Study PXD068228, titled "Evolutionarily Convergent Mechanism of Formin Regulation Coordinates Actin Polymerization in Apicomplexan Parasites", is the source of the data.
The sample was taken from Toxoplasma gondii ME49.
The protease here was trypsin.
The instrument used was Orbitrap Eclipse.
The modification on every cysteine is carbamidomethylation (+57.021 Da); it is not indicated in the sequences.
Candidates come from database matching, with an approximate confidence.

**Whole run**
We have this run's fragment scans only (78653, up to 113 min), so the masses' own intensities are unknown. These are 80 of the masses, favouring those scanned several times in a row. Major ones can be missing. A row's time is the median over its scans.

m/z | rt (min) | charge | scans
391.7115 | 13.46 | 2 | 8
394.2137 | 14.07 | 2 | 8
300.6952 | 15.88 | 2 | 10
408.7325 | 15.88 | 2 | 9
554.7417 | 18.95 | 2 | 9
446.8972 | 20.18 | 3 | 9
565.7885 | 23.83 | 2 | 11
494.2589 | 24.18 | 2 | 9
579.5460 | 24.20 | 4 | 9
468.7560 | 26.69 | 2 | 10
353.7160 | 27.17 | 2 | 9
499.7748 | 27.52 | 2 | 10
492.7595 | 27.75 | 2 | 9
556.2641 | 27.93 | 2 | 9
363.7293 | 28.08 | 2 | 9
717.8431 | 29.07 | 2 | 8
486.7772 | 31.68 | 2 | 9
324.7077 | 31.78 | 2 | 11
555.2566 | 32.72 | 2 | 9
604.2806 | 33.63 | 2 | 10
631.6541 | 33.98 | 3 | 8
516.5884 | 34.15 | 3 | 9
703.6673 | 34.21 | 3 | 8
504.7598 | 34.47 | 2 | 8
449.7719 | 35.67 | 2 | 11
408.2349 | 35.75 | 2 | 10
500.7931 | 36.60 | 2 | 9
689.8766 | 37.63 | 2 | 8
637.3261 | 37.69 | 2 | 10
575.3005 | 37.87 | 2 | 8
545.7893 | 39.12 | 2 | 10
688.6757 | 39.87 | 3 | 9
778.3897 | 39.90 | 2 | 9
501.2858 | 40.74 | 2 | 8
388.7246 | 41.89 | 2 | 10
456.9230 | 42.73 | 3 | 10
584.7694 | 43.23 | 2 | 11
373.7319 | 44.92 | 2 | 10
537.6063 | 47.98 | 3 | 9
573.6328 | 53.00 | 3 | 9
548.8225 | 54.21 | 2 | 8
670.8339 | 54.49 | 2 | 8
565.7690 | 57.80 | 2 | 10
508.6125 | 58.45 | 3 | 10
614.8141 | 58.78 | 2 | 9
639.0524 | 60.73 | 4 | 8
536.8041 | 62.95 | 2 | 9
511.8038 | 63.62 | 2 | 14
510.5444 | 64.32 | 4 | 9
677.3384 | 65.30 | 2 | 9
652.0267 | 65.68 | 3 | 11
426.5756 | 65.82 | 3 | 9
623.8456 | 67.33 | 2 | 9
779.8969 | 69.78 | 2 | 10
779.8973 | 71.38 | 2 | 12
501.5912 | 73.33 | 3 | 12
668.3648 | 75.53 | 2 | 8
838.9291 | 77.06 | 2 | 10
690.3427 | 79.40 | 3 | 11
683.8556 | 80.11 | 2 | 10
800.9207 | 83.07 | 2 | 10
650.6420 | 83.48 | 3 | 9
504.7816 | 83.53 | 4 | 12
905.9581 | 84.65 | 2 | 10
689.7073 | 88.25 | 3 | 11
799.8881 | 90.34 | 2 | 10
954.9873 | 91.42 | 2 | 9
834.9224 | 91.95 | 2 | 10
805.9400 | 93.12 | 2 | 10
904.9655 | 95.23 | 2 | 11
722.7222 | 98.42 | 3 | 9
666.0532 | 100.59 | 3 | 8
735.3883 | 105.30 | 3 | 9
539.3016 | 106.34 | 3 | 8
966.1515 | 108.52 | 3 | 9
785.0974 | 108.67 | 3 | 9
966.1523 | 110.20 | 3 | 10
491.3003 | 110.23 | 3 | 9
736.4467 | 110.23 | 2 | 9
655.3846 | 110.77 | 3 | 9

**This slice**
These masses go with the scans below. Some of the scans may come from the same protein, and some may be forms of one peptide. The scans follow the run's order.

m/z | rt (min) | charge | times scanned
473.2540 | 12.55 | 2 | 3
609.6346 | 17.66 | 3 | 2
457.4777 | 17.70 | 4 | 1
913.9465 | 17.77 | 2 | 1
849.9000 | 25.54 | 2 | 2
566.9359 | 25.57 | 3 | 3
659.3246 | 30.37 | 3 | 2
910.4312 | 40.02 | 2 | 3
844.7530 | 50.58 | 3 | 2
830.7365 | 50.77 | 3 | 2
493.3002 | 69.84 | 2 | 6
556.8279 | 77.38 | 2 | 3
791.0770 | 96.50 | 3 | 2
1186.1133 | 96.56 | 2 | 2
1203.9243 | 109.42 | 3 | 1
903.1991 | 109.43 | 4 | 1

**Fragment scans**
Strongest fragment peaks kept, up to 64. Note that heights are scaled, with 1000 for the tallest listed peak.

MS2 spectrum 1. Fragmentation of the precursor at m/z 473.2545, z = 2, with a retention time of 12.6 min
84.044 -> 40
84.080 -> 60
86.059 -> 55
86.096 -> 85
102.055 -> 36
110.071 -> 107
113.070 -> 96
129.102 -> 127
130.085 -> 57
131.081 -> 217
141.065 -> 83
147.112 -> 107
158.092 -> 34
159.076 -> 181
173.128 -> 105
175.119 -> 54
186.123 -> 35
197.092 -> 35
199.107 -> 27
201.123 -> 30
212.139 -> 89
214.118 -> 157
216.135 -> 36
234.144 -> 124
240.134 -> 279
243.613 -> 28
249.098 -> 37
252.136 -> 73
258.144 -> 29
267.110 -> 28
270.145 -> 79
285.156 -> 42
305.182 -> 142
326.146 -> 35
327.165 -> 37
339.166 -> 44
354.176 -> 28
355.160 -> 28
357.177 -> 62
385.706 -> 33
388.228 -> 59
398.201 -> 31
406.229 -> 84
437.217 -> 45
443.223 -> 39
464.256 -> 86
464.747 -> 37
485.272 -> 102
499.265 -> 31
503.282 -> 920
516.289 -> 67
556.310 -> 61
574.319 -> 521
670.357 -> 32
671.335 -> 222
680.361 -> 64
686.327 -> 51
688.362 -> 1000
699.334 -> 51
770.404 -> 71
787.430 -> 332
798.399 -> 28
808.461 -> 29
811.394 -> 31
Fragment matches: {"immonium K-NH3": 84.080, "y1-H2O": 129.102, "y1-NH3": 130.085, "a2": 131.081, "b2-H2O": 141.065, "y1": 147.112, "b2": 159.076, "int. TV-CO": 173.128, "int. VN-CO": 186.123, "int. PT": 199.107, "int. TV": 201.123, "int. VN": 214.118, "y2-H2O": 216.135, "y2": 234.144, "b3-H2O": 240.134, "int. APT-H2O": 252.136, "b3": 258.144, "int. APT": 270.145, "int. VNA": 285.156, "y3": 305.182, "b4-H2O": 354.176, "b4-NH3": 355.160, "int. PTAS": 357.177, "y8-NH3^2+": 385.706, "y4": 406.229, "b5": 443.223, "y5-H2O": 485.272, "y5": 503.282, "y6-H2O": 556.310, "y6": 574.319, "y7-H2O": 670.357, "y7-NH3": 671.335, "y7": 688.362, "y8-NH3": 770.404, "y8": 787.430}
Possible identities: {"GTVNAPTASK": 0.99}
Source protein: Uncharacterized protein (TGME49_250820, A0A125YIE5)

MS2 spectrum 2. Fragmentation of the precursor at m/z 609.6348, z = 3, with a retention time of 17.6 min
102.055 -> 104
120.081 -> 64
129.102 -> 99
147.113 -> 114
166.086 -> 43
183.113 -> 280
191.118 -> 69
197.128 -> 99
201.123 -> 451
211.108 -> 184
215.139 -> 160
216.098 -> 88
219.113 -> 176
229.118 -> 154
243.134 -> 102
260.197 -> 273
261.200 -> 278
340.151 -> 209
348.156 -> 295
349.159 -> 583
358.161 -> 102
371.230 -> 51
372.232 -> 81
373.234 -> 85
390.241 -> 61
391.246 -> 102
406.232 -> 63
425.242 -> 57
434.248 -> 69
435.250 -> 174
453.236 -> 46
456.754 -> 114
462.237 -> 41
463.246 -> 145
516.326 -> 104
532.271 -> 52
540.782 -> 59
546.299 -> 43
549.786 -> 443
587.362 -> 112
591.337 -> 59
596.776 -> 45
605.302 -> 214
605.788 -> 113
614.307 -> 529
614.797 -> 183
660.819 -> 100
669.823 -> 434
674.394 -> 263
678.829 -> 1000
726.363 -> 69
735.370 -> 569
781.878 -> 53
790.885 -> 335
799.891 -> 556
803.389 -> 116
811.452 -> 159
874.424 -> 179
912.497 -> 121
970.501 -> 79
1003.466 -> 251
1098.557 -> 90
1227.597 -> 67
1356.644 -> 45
Fragment matches: {"a1": 102.055, "y1-H2O": 129.102, "y1": 147.113, "a2": 201.123, "b2-H2O": 211.108, "int. EI-CO": 215.139, "int. SAG": 216.098, "b2": 229.118, "int. EI": 243.134, "b3-H2O": 340.151, "b3": 358.161, "y8^2+": 406.232, "b4-H2O": 453.236, "y9^2+": 456.754, "y5": 516.326, "y11-H2O^2+": 540.782, "y11^2+": 549.786, "y6": 587.362, "y12-H2O^2+": 605.302, "y12-NH3^2+": 605.788, "y12^2+": 614.307, "y13-H2O^2+": 669.823, "y7": 674.394, "y13^2+": 678.829, "y14-H2O^2+": 726.363, "y14^2+": 735.370, "y15-H2O^2+": 790.885, "y15^2+": 799.891, "y8": 811.452, "y9": 912.497, "y11": 1098.557, "y12": 1227.597, "y13": 1356.644}
Possible identities: {"EVEIEEGETHSAGGVRK": 0.99}
Source protein: Uncharacterized protein (TGME49_250820, A0A125YIE5)

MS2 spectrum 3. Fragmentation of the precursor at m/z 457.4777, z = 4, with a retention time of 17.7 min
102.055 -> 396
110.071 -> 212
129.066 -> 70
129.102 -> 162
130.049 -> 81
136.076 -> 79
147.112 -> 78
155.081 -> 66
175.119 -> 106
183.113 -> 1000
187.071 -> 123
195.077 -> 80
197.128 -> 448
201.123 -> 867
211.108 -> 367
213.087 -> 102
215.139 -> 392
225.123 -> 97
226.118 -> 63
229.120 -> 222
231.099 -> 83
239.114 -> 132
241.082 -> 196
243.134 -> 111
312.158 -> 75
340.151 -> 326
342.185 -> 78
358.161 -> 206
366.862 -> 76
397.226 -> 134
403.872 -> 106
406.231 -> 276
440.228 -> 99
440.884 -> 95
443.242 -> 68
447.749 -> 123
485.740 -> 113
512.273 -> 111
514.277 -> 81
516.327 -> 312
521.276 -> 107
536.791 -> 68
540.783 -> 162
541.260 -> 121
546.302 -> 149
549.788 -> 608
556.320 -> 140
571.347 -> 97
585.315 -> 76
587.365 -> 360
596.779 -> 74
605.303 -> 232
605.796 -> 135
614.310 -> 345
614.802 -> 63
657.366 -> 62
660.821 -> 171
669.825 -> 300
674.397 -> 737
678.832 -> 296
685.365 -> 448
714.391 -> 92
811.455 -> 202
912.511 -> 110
The same neutral mass as scan 2, in a different charge state and at about the same time. Recurring here: scan 2's y6, y7, y8, y8^2+, y9, y11^2+, y12^2+ and y13^2+.
Fragment matches: {"a1": 102.055, "immonium H": 110.071, "int. AG": 129.066, "y1-H2O": 129.102, "y1": 147.112, "int. EG": 187.071, "a2": 201.123, "b2-H2O": 211.108, "int. ET-H2O": 213.087, "int. EI-CO": 215.139, "int. EI-H2O": 225.123, "b2": 229.120, "int. ET": 231.099, "int. TH": 239.114, "int. EI": 243.134, "b3-H2O": 340.151, "b3": 358.161, "y11^3+": 366.862, "y8-H2O^2+": 397.226, "y8^2+": 406.231, "y9-H2O^2+": 447.749, "y10-H2O^2+": 512.273, "y5": 516.327, "y10^2+": 521.276, "y11-H2O^2+": 540.783, "y11^2+": 549.788, "y6": 587.365, "y12-H2O^2+": 605.303, "y12-NH3^2+": 605.796, "y12^2+": 614.310, "y7-NH3": 657.366, "y13-H2O^2+": 669.825, "y7": 674.397, "y13^2+": 678.832, "y8": 811.455, "y9": 912.511}
Possible identities: {"EVEIEEGETHSAGGVRK": 0.99}
Source protein: Uncharacterized protein (TGME49_250820, A0A125YIE5)

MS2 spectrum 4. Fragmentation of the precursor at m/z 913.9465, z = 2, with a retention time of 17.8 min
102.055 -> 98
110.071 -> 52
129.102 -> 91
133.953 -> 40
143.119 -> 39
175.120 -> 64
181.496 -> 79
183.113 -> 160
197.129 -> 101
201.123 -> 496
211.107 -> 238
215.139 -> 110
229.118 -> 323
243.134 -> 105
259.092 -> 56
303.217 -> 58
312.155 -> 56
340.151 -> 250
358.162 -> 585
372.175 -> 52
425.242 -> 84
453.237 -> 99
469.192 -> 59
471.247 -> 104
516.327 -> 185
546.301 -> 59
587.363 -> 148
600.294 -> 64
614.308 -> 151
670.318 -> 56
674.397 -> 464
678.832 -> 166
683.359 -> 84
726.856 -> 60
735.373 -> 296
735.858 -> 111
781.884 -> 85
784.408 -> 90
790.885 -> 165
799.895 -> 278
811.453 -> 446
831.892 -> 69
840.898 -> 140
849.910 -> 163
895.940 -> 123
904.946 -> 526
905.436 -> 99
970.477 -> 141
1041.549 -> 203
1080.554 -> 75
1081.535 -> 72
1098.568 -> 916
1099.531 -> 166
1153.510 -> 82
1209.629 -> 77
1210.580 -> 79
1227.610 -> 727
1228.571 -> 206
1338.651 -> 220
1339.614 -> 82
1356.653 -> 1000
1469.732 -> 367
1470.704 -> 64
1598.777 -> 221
The same neutral mass as scan 3, in a different charge state and at about the same time. The peaks in common include scan 3's b2, b3, y5, y6, y7, y8, y12^2+ and y13^2+.
Fragment matches: {"a1": 102.055, "immonium H": 110.071, "y1-H2O": 129.102, "a2": 201.123, "b2-H2O": 211.107, "int. EI-CO": 215.139, "b2": 229.118, "int. EI": 243.134, "int. EE": 259.092, "y2": 303.217, "b3-H2O": 340.151, "b3": 358.162, "int. EIE": 372.175, "b4-H2O": 453.237, "b4": 471.247, "y5": 516.327, "y6": 587.363, "b5": 600.294, "y12^2+": 614.308, "y13-NH3^2+": 670.318, "y7": 674.397, "y13^2+": 678.832, "y14-NH3^2+": 726.856, "y14^2+": 735.373, "y15-H2O^2+": 790.885, "y15^2+": 799.895, "y8": 811.453, "b16-H2O^2+": 831.892, "b16^2+": 840.898, "precursor-H2O^2+": 904.946, "precursor-NH3^2+": 905.436, "y10": 1041.549, "y11-H2O": 1080.554, "y11-NH3": 1081.535, "y11": 1098.568, "b10": 1153.510, "y12-NH3": 1210.580, "y12": 1227.610, "y13-H2O": 1338.651, "y13-NH3": 1339.614, "y13": 1356.653, "y14": 1469.732, "y15": 1598.777}
Possible identities: {"EVEIEEGETHSAGGVRK": 0.99}
Source protein: Uncharacterized protein (TGME49_250820, A0A125YIE5)

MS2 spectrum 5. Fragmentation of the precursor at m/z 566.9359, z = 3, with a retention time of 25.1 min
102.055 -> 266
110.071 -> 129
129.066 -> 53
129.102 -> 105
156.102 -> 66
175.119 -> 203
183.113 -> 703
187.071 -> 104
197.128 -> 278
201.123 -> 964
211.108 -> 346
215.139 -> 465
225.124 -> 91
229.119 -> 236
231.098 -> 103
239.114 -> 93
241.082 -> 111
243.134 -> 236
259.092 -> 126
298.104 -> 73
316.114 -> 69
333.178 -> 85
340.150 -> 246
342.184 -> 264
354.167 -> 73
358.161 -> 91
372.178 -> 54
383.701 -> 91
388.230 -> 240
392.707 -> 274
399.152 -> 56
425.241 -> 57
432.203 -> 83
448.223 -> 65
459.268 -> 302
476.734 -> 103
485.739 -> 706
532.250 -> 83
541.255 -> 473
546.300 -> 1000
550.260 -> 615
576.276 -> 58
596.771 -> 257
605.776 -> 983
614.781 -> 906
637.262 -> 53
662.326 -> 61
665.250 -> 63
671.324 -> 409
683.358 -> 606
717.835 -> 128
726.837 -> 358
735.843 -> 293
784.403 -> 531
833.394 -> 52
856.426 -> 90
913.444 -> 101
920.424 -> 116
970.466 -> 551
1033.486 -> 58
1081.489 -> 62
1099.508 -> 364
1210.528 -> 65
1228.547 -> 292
Compared with scan 4, this peptide measures about 128.09 Da lighter. Recurring here: that scan's b2 and b3. Moved by the same mass: that scan's y2 to 175.119 (y1 here), y5 to 388.230 (y4 here), y6 to 459.268 (y5 here), y7 to 546.300 (y6 here), y8 to 683.358 (y7 here).
Fragment matches: {"a1": 102.055, "immonium H": 110.071, "int. AG": 129.066, "y1": 175.119, "int. EG": 187.071, "a2": 201.123, "b2-H2O": 211.108, "int. EI-CO": 215.139, "int. EI-H2O": 225.124, "b2": 229.119, "int. ET": 231.098, "int. TH": 239.114, "int. EE-H2O": 241.082, "int. EI": 243.134, "int. EE": 259.092, "int. EEG-H2O": 298.104, "int. EEG": 316.114, "y7-H2O^2+": 333.178, "b3-H2O": 340.150, "y7^2+": 342.184, "int. EIE-H2O": 354.167, "b3": 358.161, "int. EIE": 372.178, "y8-H2O^2+": 383.701, "y4": 388.230, "y8^2+": 392.707, "y9-H2O^2+": 448.223, "y5": 459.268, "y10-H2O^2+": 476.734, "y10^2+": 485.739, "y11-H2O^2+": 541.255, "y6": 546.300, "y11^2+": 550.260, "y12-H2O^2+": 605.776, "y12^2+": 614.781, "y13^2+": 671.324, "y7": 683.358, "y14-H2O^2+": 726.837, "y14^2+": 735.843, "y8": 784.403, "y9": 913.444, "y10": 970.466, "y11": 1099.508, "y12": 1228.547}
Possible identities: {"EVEIEEGETHSAGGVR": 0.99}
Source protein: Uncharacterized protein (TGME49_250820, A0A125YIE5)

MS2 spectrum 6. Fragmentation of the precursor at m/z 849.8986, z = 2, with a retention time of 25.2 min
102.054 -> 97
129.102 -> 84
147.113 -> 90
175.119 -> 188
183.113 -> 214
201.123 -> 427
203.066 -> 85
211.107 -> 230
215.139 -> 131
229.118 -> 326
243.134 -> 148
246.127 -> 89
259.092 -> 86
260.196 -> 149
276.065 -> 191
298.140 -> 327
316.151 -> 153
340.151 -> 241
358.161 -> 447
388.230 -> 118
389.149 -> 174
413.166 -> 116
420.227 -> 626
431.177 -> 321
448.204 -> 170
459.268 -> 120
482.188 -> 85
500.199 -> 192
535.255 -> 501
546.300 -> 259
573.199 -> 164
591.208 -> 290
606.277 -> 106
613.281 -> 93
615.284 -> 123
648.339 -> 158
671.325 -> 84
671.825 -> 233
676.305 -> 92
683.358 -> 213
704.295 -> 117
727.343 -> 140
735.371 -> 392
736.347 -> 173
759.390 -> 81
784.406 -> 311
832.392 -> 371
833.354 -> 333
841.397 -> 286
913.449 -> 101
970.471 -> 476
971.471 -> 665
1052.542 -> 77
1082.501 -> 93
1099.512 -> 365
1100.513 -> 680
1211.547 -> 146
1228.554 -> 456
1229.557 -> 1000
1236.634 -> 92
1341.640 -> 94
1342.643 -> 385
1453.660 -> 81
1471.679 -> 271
The same neutral mass as scan 5, at another charge and at about the same time. The peaks in common include scan 5's y6, y7, y8, y9, y10, y11, y12 and y13^2+.
Fragment matches: {"a1": 102.054, "y1": 175.119, "a2": 201.123, "b2-H2O": 211.107, "b2": 229.118, "b3-H2O": 340.151, "b3": 358.161, "y4": 388.230, "y5": 459.268, "y6": 546.300, "y13^2+": 671.325, "y7": 683.358, "y8": 784.406, "y9": 913.449, "y10": 970.471, "y11": 1099.512, "y12": 1228.554, "y13": 1341.640, "y14-NH3": 1453.660}
Possible identities: {"EVEIEEGETHSAGGVR": 0.99}
Source protein: Uncharacterized protein (TGME49_250820, A0A125YIE5)

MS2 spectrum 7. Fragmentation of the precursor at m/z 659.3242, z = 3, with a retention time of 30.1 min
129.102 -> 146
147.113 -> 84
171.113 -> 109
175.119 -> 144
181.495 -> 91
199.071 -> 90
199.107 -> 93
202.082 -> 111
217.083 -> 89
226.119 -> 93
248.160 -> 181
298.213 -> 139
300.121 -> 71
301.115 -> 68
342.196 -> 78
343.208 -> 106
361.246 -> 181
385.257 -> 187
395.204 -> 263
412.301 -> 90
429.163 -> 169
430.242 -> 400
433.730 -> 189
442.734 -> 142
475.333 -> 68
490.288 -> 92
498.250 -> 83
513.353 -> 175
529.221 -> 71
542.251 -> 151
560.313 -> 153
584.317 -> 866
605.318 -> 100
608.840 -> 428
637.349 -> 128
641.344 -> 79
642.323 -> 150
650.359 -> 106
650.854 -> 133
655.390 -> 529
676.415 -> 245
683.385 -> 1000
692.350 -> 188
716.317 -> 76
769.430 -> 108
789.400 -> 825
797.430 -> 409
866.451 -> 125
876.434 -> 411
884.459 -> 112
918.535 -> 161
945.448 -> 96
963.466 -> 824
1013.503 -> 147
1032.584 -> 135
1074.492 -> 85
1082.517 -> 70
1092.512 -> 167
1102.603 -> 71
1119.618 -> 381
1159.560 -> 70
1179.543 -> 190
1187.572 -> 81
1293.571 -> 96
Fragment matches: {"y1-H2O": 129.102, "y1": 147.113, "int. SE-H2O": 199.071, "int. NS": 202.082, "int. SE": 217.083, "y2": 248.160, "int. PSD": 300.121, "b7^2+": 342.196, "b3": 343.208, "y3": 361.246, "y7^2+": 395.204, "int. PSDE": 429.163, "b4": 430.242, "b9-H2O^2+": 433.730, "b9^2+": 442.734, "y4": 490.288, "b10-H2O^2+": 498.250, "b6": 584.317, "y5": 605.318, "a7": 655.390, "b7": 683.385, "y6": 692.350, "a8": 769.430, "y7": 789.400, "b8": 797.430, "b9-H2O": 866.451, "y8": 876.434, "b9": 884.459, "y9-H2O": 945.448, "y9": 963.466, "b10": 1013.503, "y10-H2O": 1074.492, "b11-H2O": 1082.517, "y10": 1092.512, "y11": 1179.543, "b12": 1187.572}
Possible identities: {"RSVSPGVNSESSPSDELTK": 0.99}
Source protein: Uncharacterized protein (TGME49_250820, A0A125YIE5)

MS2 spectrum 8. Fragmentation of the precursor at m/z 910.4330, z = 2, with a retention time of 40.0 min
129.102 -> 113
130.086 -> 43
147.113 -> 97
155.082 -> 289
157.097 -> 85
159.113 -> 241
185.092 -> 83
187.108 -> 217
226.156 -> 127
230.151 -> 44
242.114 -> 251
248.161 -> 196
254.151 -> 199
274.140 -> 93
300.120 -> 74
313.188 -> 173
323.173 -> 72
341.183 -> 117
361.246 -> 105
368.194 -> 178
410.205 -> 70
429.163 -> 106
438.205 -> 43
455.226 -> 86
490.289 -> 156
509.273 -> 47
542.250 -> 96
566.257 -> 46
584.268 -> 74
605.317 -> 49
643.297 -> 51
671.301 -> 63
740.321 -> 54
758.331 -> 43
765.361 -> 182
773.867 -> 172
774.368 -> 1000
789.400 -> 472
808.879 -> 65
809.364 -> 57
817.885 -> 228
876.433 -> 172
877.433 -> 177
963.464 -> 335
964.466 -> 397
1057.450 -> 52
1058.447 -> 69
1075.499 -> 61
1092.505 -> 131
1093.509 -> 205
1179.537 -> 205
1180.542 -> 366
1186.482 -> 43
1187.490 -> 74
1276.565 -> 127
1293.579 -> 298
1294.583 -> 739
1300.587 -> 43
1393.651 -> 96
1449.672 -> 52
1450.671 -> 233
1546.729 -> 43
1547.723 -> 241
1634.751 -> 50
Against scan 7, the neutral mass is about 156.10 Da lighter. Shared peaks include scan 7's y3, y4, y5, y7, y8, y9, y10 and y11. Moved by the same mass: scan 7's b3 to 187.108 (b2 here), b4 to 274.140 (b3 here).
Fragment matches: {"y1-H2O": 129.102, "y1-NH3": 130.086, "y1": 147.113, "a2": 159.113, "b2": 187.108, "y2-H2O": 230.151, "int. SPG": 242.114, "y2": 248.161, "int. PGV": 254.151, "b3": 274.140, "int. PSD": 300.120, "int. VSPG": 341.183, "y3": 361.246, "int. PGVN": 368.194, "b5-H2O": 410.205, "int. PSDE": 429.163, "int. PGVNS": 455.226, "y4": 490.289, "b6-H2O": 509.273, "int. PSDEL": 542.250, "int. PGVNSE": 584.268, "y5": 605.317, "int. PSDELT": 643.297, "y15^2+": 773.867, "y7": 789.400, "y8": 876.433, "y8 M+1": 877.433, "y9": 963.464, "y9 M+1": 964.466, "y10": 1092.505, "y11": 1179.537, "y12-NH3": 1276.565, "y12": 1293.579, "y14": 1449.672, "y15": 1546.729}
Possible identities: {"SVSPGVNSESSPSDELTK": 0.99}
Source protein: Uncharacterized protein (TGME49_250820, A0A125YIE5)

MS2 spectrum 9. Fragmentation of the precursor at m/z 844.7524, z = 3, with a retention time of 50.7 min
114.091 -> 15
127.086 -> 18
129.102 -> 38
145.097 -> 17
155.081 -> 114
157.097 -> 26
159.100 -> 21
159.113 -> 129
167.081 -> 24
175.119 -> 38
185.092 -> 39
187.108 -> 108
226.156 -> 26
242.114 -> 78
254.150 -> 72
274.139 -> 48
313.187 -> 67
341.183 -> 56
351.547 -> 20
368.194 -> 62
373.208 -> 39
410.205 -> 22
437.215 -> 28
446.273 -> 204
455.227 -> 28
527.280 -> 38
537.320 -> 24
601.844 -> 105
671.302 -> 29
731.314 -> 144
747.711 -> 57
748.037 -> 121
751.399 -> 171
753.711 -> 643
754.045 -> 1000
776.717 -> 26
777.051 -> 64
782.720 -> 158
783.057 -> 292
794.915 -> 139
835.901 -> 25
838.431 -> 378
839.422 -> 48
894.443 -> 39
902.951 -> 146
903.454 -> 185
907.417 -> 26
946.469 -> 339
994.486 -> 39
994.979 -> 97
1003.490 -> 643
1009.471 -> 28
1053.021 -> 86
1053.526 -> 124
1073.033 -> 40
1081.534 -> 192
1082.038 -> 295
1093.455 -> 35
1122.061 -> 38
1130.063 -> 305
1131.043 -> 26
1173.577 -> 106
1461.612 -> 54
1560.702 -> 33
Relative to scan 8, the neutral mass is about 712.38 Da heavier. Shared peaks include that scan's b2 and b3. Moved by the same mass, divided by the ion's charge: that scan's y15^2+ to 1130.063 (y21^2+ here).
Fragment matches: {"int. PG-CO": 127.086, "int. GV-CO": 129.102, "int. PG": 155.081, "int. GV": 157.097, "a2": 159.113, "int. SP-H2O": 167.081, "y1": 175.119, "int. SP": 185.092, "b2": 187.108, "int. SPG": 242.114, "int. PGV": 254.150, "b3": 274.139, "int. VSPG": 341.183, "int. PGVN": 368.194, "b5-H2O": 410.205, "y4": 446.273, "int. PGVNS": 455.227, "b6": 527.280, "y9^2+": 537.320, "y10^2+": 601.844, "y13^2+": 751.399, "y21^3+": 753.711, "y21^3+ M+1": 754.045, "y22^3+": 782.720, "y22^3+ M+1": 783.057, "y14^2+": 794.915, "y15^2+": 838.431, "y16-NH3^2+": 894.443, "y16^2+": 902.951, "y16^2+ M+1": 903.454, "y17^2+": 946.469, "y18-H2O^2+": 994.486, "y18-NH3^2+": 994.979, "y18^2+": 1003.490, "y19^2+": 1053.021, "y19^2+ M+1": 1053.526, "y20^2+": 1081.534, "y20^2+ M+1": 1082.038, "y21^2+": 1130.063, "y22^2+": 1173.577}
Possible identities: {"SVSPGVNSESSPSDELTK[Trimethyl]QDGLTR": 0.85, "other": 0.15}
Source protein: Uncharacterized protein (TGME49_250820, A0A125YIE5)

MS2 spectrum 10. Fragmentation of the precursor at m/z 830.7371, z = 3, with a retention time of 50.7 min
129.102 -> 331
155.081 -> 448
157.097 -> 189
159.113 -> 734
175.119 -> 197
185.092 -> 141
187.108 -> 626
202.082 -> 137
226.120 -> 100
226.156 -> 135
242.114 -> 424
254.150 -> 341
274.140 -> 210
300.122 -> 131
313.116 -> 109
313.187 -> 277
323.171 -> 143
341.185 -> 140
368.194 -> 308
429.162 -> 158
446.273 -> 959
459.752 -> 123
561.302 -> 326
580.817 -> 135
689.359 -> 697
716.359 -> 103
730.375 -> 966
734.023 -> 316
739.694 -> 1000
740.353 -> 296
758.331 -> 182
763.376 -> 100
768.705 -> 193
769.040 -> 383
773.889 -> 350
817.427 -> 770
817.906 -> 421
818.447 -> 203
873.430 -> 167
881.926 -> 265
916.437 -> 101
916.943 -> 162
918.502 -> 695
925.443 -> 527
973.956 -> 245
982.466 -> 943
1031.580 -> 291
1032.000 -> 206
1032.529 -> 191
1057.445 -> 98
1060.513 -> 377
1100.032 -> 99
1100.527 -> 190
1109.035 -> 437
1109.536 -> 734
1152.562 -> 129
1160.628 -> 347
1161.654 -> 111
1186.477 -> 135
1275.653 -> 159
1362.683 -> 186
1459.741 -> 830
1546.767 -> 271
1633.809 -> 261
Against scan 9, this peptide measures about 42.05 Da lighter. Recurring here: that scan's b2, b3, y1 and y4. Shifted by that mass, divided by the ion's charge: that scan's y10^2+ to 580.817, y13^2+ to 730.375, y14^2+ to 773.889, y16^2+ to 881.926, y17^2+ to 925.443.
Fragment matches: {"int. GV-CO": 129.102, "int. PG": 155.081, "int. GV": 157.097, "a2": 159.113, "y1": 175.119, "int. SP": 185.092, "b2": 187.108, "int. NS": 202.082, "int. SPG": 242.114, "int. PGV": 254.150, "b3": 274.140, "int. PSD": 300.122, "int. PGVN": 368.194, "int. PSDE": 429.162, "y4": 446.273, "y8^2+": 459.752, "y5": 561.302, "y10^2+": 580.817, "y6": 689.359, "y13^2+": 730.375, "y21^3+": 739.694, "y22^3+": 768.705, "y22^3+ M+1": 769.040, "y14^2+": 773.889, "y16^2+": 881.926, "y17-H2O^2+": 916.437, "y17-H2O^2+ M+1": 916.943, "y8": 918.502, "y17^2+": 925.443, "y18-NH3^2+": 973.956, "y18^2+": 982.466, "y9": 1031.580, "y19^2+": 1032.000, "y20^2+": 1060.513, "y21-H2O^2+": 1100.032, "y21-NH3^2+": 1100.527, "y21^2+": 1109.035, "y21^2+ M+1": 1109.536, "y22^2+": 1152.562, "y10": 1160.628, "y11": 1275.653, "y12": 1362.683, "y13": 1459.741, "y14": 1546.767, "y15": 1633.809}
Possible identities: {"SVSPGVNSESSPSDELTKQDGLTR": 0.99}
Source protein: Uncharacterized protein (TGME49_250820, A0A125YIE5)

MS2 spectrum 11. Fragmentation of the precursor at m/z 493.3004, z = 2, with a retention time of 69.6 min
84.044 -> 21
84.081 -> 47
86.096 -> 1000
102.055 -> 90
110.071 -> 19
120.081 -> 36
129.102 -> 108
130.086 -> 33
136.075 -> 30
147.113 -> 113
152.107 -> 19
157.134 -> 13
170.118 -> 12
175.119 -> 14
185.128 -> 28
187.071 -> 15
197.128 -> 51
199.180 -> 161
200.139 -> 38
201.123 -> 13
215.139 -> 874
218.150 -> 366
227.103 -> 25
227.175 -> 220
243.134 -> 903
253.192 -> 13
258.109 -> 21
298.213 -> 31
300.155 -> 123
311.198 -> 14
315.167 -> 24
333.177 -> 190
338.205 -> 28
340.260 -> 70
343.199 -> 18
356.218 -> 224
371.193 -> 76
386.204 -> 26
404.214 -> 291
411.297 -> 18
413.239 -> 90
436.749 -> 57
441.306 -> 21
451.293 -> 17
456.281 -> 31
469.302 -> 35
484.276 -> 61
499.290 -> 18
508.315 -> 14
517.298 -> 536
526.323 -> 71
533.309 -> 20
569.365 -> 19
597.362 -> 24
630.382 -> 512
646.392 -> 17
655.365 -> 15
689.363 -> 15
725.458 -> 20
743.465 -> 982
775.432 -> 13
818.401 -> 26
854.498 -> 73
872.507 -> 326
Fragment matches: {"immonium E-H2O": 84.044, "immonium K-NH3": 84.081, "immonium L/I": 86.096, "immonium E": 102.055, "y1-H2O": 129.102, "y1-NH3": 130.086, "y1": 147.113, "int. LA-CO": 157.134, "int. LA": 185.128, "int. AD": 187.071, "int. LL-CO": 199.180, "y2-H2O": 200.139, "y2-NH3": 201.123, "a2": 215.139, "y2": 218.150, "int. LL": 227.175, "b2": 243.134, "int. ADA": 258.109, "int. LLA": 298.213, "int. LAD": 300.155, "y3-H2O": 315.167, "y3": 333.177, "b3-H2O": 338.205, "int. LLL": 340.260, "b3": 356.218, "int. LADA": 371.193, "y4-H2O": 386.204, "y4": 404.214, "int. LLLA": 411.297, "int. LLAD": 413.239, "a4": 441.306, "b4-H2O": 451.293, "b4": 469.302, "y5-H2O": 499.290, "y5": 517.298, "y6": 630.382, "y7-H2O": 725.458, "y7": 743.465, "y8-H2O": 854.498, "y8": 872.507}
Possible identities: {"LELLLADAK": 0.99}
Source protein: Uncharacterized protein (TGME49_250820, A0A125YIE5)

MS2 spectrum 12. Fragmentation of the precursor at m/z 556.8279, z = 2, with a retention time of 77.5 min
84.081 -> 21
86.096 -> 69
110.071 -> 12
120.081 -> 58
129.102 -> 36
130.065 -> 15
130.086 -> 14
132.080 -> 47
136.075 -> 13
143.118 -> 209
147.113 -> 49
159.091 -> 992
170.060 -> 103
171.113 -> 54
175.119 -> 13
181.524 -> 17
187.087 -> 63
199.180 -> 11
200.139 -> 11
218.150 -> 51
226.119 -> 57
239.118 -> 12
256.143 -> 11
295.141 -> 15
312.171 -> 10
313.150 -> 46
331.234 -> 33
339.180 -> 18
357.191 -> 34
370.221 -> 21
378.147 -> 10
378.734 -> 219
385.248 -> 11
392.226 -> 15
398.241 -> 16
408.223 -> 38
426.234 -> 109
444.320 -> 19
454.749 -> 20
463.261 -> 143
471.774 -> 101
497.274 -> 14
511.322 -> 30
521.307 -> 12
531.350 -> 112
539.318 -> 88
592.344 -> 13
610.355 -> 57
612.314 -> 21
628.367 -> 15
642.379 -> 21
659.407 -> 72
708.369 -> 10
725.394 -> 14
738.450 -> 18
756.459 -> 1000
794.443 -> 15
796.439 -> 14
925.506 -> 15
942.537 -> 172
Fragment matches: {"immonium K-NH3": 84.081, "immonium L/I": 86.096, "y1-H2O": 129.102, "y1-NH3": 130.086, "a2": 143.118, "y1": 147.113, "immonium W": 159.091, "b2": 171.113, "y2-H2O": 200.139, "y2": 218.150, "int. PQ": 226.119, "int. PQS-H2O": 295.141, "int. PQS": 313.150, "y3": 331.234, "b3-H2O": 339.180, "b3": 357.191, "y7-NH3^2+": 370.221, "y7^2+": 378.734, "int. SLIA": 385.248, "int. PQSL": 426.234, "y4": 444.320, "y8-NH3^2+": 463.261, "y8^2+": 471.774, "y5": 531.350, "int. PQSLI": 539.318, "int. PQSLIA": 610.355, "y6-NH3": 642.379, "y6": 659.407, "y7-H2O": 738.450, "y7": 756.459, "y8-NH3": 925.506, "y8": 942.537}
Possible identities: {"GIWPQSLIAK": 0.99}
Source protein: Uncharacterized protein (TGME49_250820, A0A125YIE5)

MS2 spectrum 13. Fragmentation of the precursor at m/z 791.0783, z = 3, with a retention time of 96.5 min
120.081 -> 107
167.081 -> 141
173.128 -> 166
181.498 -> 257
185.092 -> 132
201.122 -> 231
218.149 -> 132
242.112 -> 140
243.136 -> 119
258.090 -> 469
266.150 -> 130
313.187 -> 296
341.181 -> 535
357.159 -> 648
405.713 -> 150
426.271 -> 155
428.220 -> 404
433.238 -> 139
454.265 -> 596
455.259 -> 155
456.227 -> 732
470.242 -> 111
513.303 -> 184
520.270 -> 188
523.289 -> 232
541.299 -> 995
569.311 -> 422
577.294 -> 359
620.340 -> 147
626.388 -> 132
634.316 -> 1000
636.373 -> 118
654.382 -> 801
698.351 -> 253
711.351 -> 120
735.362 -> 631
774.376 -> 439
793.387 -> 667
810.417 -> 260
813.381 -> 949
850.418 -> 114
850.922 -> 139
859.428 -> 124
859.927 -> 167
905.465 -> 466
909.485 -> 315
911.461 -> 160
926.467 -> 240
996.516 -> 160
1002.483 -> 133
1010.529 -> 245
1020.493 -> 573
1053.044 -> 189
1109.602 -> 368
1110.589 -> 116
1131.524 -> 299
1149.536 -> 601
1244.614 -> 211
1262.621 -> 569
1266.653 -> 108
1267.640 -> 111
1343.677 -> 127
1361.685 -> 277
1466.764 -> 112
Fragment matches: {"int. SP-H2O": 167.081, "a2": 173.128, "int. SP": 185.092, "b2": 201.122, "y2": 218.149, "int. PSG": 242.112, "int. PC": 258.090, "int. PSGV": 341.181, "int. PCV": 357.159, "y4": 433.238, "int. PSGVI": 454.265, "int. PCVV": 456.227, "int. VIPC": 470.242, "a6": 513.303, "y5": 520.270, "b6-H2O": 523.289, "b6": 541.299, "int. PCVVI": 569.311, "y6": 577.294, "a7": 626.388, "y7": 634.316, "b7-H2O": 636.373, "b7": 654.382, "int. PCVVIE": 698.351, "y8": 735.362, "y9-H2O": 774.376, "y17-H2O^2+": 850.418, "y17-NH3^2+": 850.922, "y17^2+": 859.428, "y17^2+ M+1": 859.927, "y10": 905.465, "b9": 911.461, "y11-H2O": 1002.483, "b10": 1010.529, "y11": 1020.493, "b11": 1109.602, "y12-H2O": 1131.524, "y12": 1149.536, "y13-H2O": 1244.614, "y13": 1262.621, "y14-H2O": 1343.677, "y14": 1361.685, "b14": 1466.764}
Possible identities: {"ISPSGVIPCVVIEDLGTGGSNTAK": 0.99}
Source protein: Uncharacterized protein (TGME49_250820, A0A125YIE5)

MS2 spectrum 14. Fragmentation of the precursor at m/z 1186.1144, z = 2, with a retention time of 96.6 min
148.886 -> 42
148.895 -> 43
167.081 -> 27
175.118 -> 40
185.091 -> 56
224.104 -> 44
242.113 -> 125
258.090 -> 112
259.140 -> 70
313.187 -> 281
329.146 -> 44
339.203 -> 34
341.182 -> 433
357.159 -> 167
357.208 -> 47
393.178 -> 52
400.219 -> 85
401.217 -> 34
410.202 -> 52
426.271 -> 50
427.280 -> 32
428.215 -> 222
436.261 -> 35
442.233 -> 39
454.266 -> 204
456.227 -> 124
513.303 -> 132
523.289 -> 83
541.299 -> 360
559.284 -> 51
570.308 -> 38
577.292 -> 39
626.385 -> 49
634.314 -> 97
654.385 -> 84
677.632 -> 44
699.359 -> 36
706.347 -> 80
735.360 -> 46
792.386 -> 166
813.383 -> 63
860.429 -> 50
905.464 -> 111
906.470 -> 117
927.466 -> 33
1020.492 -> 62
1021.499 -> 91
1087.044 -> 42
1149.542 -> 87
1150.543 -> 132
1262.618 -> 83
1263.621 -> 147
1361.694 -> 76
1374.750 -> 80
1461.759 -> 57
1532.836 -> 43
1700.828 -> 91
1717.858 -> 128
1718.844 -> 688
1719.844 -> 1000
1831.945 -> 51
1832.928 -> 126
The same neutral mass as scan 13, in a different charge state and at about the same time. Shared peaks include that scan's y6, y7, y8, y10, y11, y12, y13 and y14.
Fragment matches: {"int. PSG-H2O": 224.104, "int. PSG": 242.113, "int. SPSG": 329.146, "int. PSGV": 341.182, "int. PCV": 357.159, "b5": 442.233, "int. PSGVI": 454.266, "int. PCVV": 456.227, "a6": 513.303, "b6-H2O": 523.289, "b6": 541.299, "y6-H2O": 559.284, "y6": 577.292, "a7": 626.385, "y7": 634.314, "b7": 654.385, "y8": 735.360, "y9": 792.386, "y10": 905.464, "y10 M+1": 906.470, "y11": 1020.492, "y12": 1149.542, "y13": 1262.618, "y14": 1361.694, "y17-NH3": 1700.828, "y17": 1717.858}
Possible identities: {"ISPSGVIPCVVIEDLGTGGSNTAK": 0.99}
Source protein: Uncharacterized protein (TGME49_250820, A0A125YIE5)

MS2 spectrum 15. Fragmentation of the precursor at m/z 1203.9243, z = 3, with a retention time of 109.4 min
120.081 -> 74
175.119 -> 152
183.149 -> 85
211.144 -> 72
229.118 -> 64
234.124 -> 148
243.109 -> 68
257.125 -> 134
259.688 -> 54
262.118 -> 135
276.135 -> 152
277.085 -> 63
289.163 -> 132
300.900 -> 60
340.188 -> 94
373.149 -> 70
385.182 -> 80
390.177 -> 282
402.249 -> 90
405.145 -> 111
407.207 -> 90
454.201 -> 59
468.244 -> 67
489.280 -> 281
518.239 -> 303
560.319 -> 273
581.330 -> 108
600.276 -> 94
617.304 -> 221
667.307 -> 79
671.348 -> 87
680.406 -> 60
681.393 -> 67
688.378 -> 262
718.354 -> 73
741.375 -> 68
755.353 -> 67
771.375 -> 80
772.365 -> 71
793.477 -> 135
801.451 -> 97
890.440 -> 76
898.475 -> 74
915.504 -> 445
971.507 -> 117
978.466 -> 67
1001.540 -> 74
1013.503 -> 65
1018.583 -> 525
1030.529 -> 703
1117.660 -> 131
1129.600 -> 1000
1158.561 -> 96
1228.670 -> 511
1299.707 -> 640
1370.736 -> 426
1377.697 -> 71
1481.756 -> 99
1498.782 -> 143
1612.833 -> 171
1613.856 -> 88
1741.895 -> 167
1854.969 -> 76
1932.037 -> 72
Fragment matches: {"immonium F": 120.081, "y1": 175.119, "a2": 234.124, "int. NQ": 243.109, "int. QQ": 257.125, "b2": 262.118, "int. FQ": 276.135, "int. M[Oxidation]E": 277.085, "y2": 289.163, "b3-NH3": 373.149, "int. NQAA": 385.182, "b3": 390.177, "y3": 402.249, "int. M[Oxidation]EQ": 405.145, "y4": 489.280, "b4": 518.239, "y5": 560.319, "b5-NH3": 600.276, "b5": 617.304, "y6-NH3": 671.348, "y6": 688.378, "b6": 718.354, "b7-H2O": 771.375, "b7-NH3": 772.365, "y7": 801.451, "b8": 890.440, "y8-NH3": 898.475, "y8": 915.504, "b9-H2O": 971.507, "y9-NH3": 1013.503, "y9": 1030.529, "y10": 1129.600, "y11": 1228.670, "y12": 1299.707, "y13": 1370.736, "y14-NH3": 1481.756, "y14": 1498.782, "y15": 1612.833, "y16": 1741.895, "y17": 1854.969}
Possible identities: {"NFQQVTATVM[Oxidation]EQSFQLENQAAVVDNLQASLNR": 0.99}
Source protein: Uncharacterized protein (TGME49_250820, A0A125YIE5)

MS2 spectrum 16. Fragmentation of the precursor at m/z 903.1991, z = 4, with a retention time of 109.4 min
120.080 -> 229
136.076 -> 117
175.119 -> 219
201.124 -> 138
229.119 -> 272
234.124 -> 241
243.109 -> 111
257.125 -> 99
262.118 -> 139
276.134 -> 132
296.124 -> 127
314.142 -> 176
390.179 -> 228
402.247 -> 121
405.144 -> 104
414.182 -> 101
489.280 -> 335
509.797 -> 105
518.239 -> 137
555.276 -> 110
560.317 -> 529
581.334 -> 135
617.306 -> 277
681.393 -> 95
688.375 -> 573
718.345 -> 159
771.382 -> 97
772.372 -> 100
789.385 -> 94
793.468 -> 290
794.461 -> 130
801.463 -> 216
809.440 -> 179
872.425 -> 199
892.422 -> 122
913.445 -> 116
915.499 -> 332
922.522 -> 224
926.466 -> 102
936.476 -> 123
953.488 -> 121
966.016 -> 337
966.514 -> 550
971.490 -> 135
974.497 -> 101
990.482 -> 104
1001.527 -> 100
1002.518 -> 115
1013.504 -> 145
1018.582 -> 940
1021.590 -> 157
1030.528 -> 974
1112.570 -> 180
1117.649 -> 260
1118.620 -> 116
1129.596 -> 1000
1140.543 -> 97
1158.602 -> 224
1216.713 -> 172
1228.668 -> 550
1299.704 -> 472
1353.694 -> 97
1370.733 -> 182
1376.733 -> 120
Same neutral mass as scan 15, at another charge and at about the same time. The peaks in common include scan 15's y6, y7, y8, y9, y10, y11, y12 and y13.
Fragment matches: {"immonium F": 120.080, "y1": 175.119, "int. VT": 201.124, "a2": 234.124, "int. NQ": 243.109, "int. QQ": 257.125, "b2": 262.118, "int. FQ": 276.134, "b3": 390.179, "y3": 402.247, "int. M[Oxidation]EQ": 405.144, "y4": 489.280, "b4": 518.239, "y5": 560.317, "b5": 617.306, "y6": 688.375, "b6": 718.345, "b7-H2O": 771.382, "b7-NH3": 772.372, "b7": 789.385, "y7": 801.463, "b8-H2O": 872.425, "y8": 915.499, "b9-H2O": 971.490, "y9-NH3": 1013.504, "y9": 1030.528, "y10-NH3": 1112.570, "y10": 1129.596, "y11": 1228.668, "y12": 1299.704, "y13": 1370.733}
Possible identities: {"NFQQVTATVM[Oxidation]EQSFQLENQAAVVDNLQASLNR": 0.99}
Source protein: Uncharacterized protein (TGME49_250820, A0A125YIE5)

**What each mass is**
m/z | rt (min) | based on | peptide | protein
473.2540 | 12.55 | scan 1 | GTVNAPTASK | Uncharacterized protein (A0A125YIE5)
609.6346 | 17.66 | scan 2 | EVEIEEGETHSAGGVRK | Uncharacterized protein (A0A125YIE5)
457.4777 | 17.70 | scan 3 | EVEIEEGETHSAGGVRK | Uncharacterized protein (A0A125YIE5)
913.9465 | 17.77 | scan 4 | EVEIEEGETHSAGGVRK | Uncharacterized protein (A0A125YIE5)
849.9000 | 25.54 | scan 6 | EVEIEEGETHSAGGVR | Uncharacterized protein (A0A125YIE5)
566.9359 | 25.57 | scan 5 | EVEIEEGETHSAGGVR | Uncharacterized protein (A0A125YIE5)
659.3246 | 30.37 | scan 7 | RSVSPGVNSESSPSDELTK | Uncharacterized protein (A0A125YIE5)
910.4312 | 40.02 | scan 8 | SVSPGVNSESSPSDELTK | Uncharacterized protein (A0A125YIE5)
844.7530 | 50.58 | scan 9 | SVSPGVNSESSPSDELTK[Trimethyl]QDGLTR | Uncharacterized protein (A0A125YIE5)
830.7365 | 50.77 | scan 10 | SVSPGVNSESSPSDELTKQDGLTR | Uncharacterized protein (A0A125YIE5)
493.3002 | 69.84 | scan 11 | LELLLADAK | Uncharacterized protein (A0A125YIE5)
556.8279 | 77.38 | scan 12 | GIWPQSLIAK | Uncharacterized protein (A0A125YIE5)
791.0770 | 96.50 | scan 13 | ISPSGVIPCVVIEDLGTGGSNTAK | Uncharacterized protein (A0A125YIE5)
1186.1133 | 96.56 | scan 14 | ISPSGVIPCVVIEDLGTGGSNTAK | Uncharacterized protein (A0A125YIE5)
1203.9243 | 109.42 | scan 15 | NFQQVTATVM[Oxidation]EQSFQLENQAAVVDNLQASLNR | Uncharacterized protein (A0A125YIE5)
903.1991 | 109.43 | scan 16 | NFQQVTATVM[Oxidation]EQSFQLENQAAVVDNLQASLNR | Uncharacterized protein (A0A125YIE5)

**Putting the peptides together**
- Scans 1, 2, 3, 4, 5, 6, 7, 8, 9, 10, 11, 12, 13, 14, 15 and 16: 10 peptides of Uncharacterized protein (TGME49_250820, A0A125YIE5). These scans cover residues 404-454, 485-535 and 538-562 of its 1156 residues.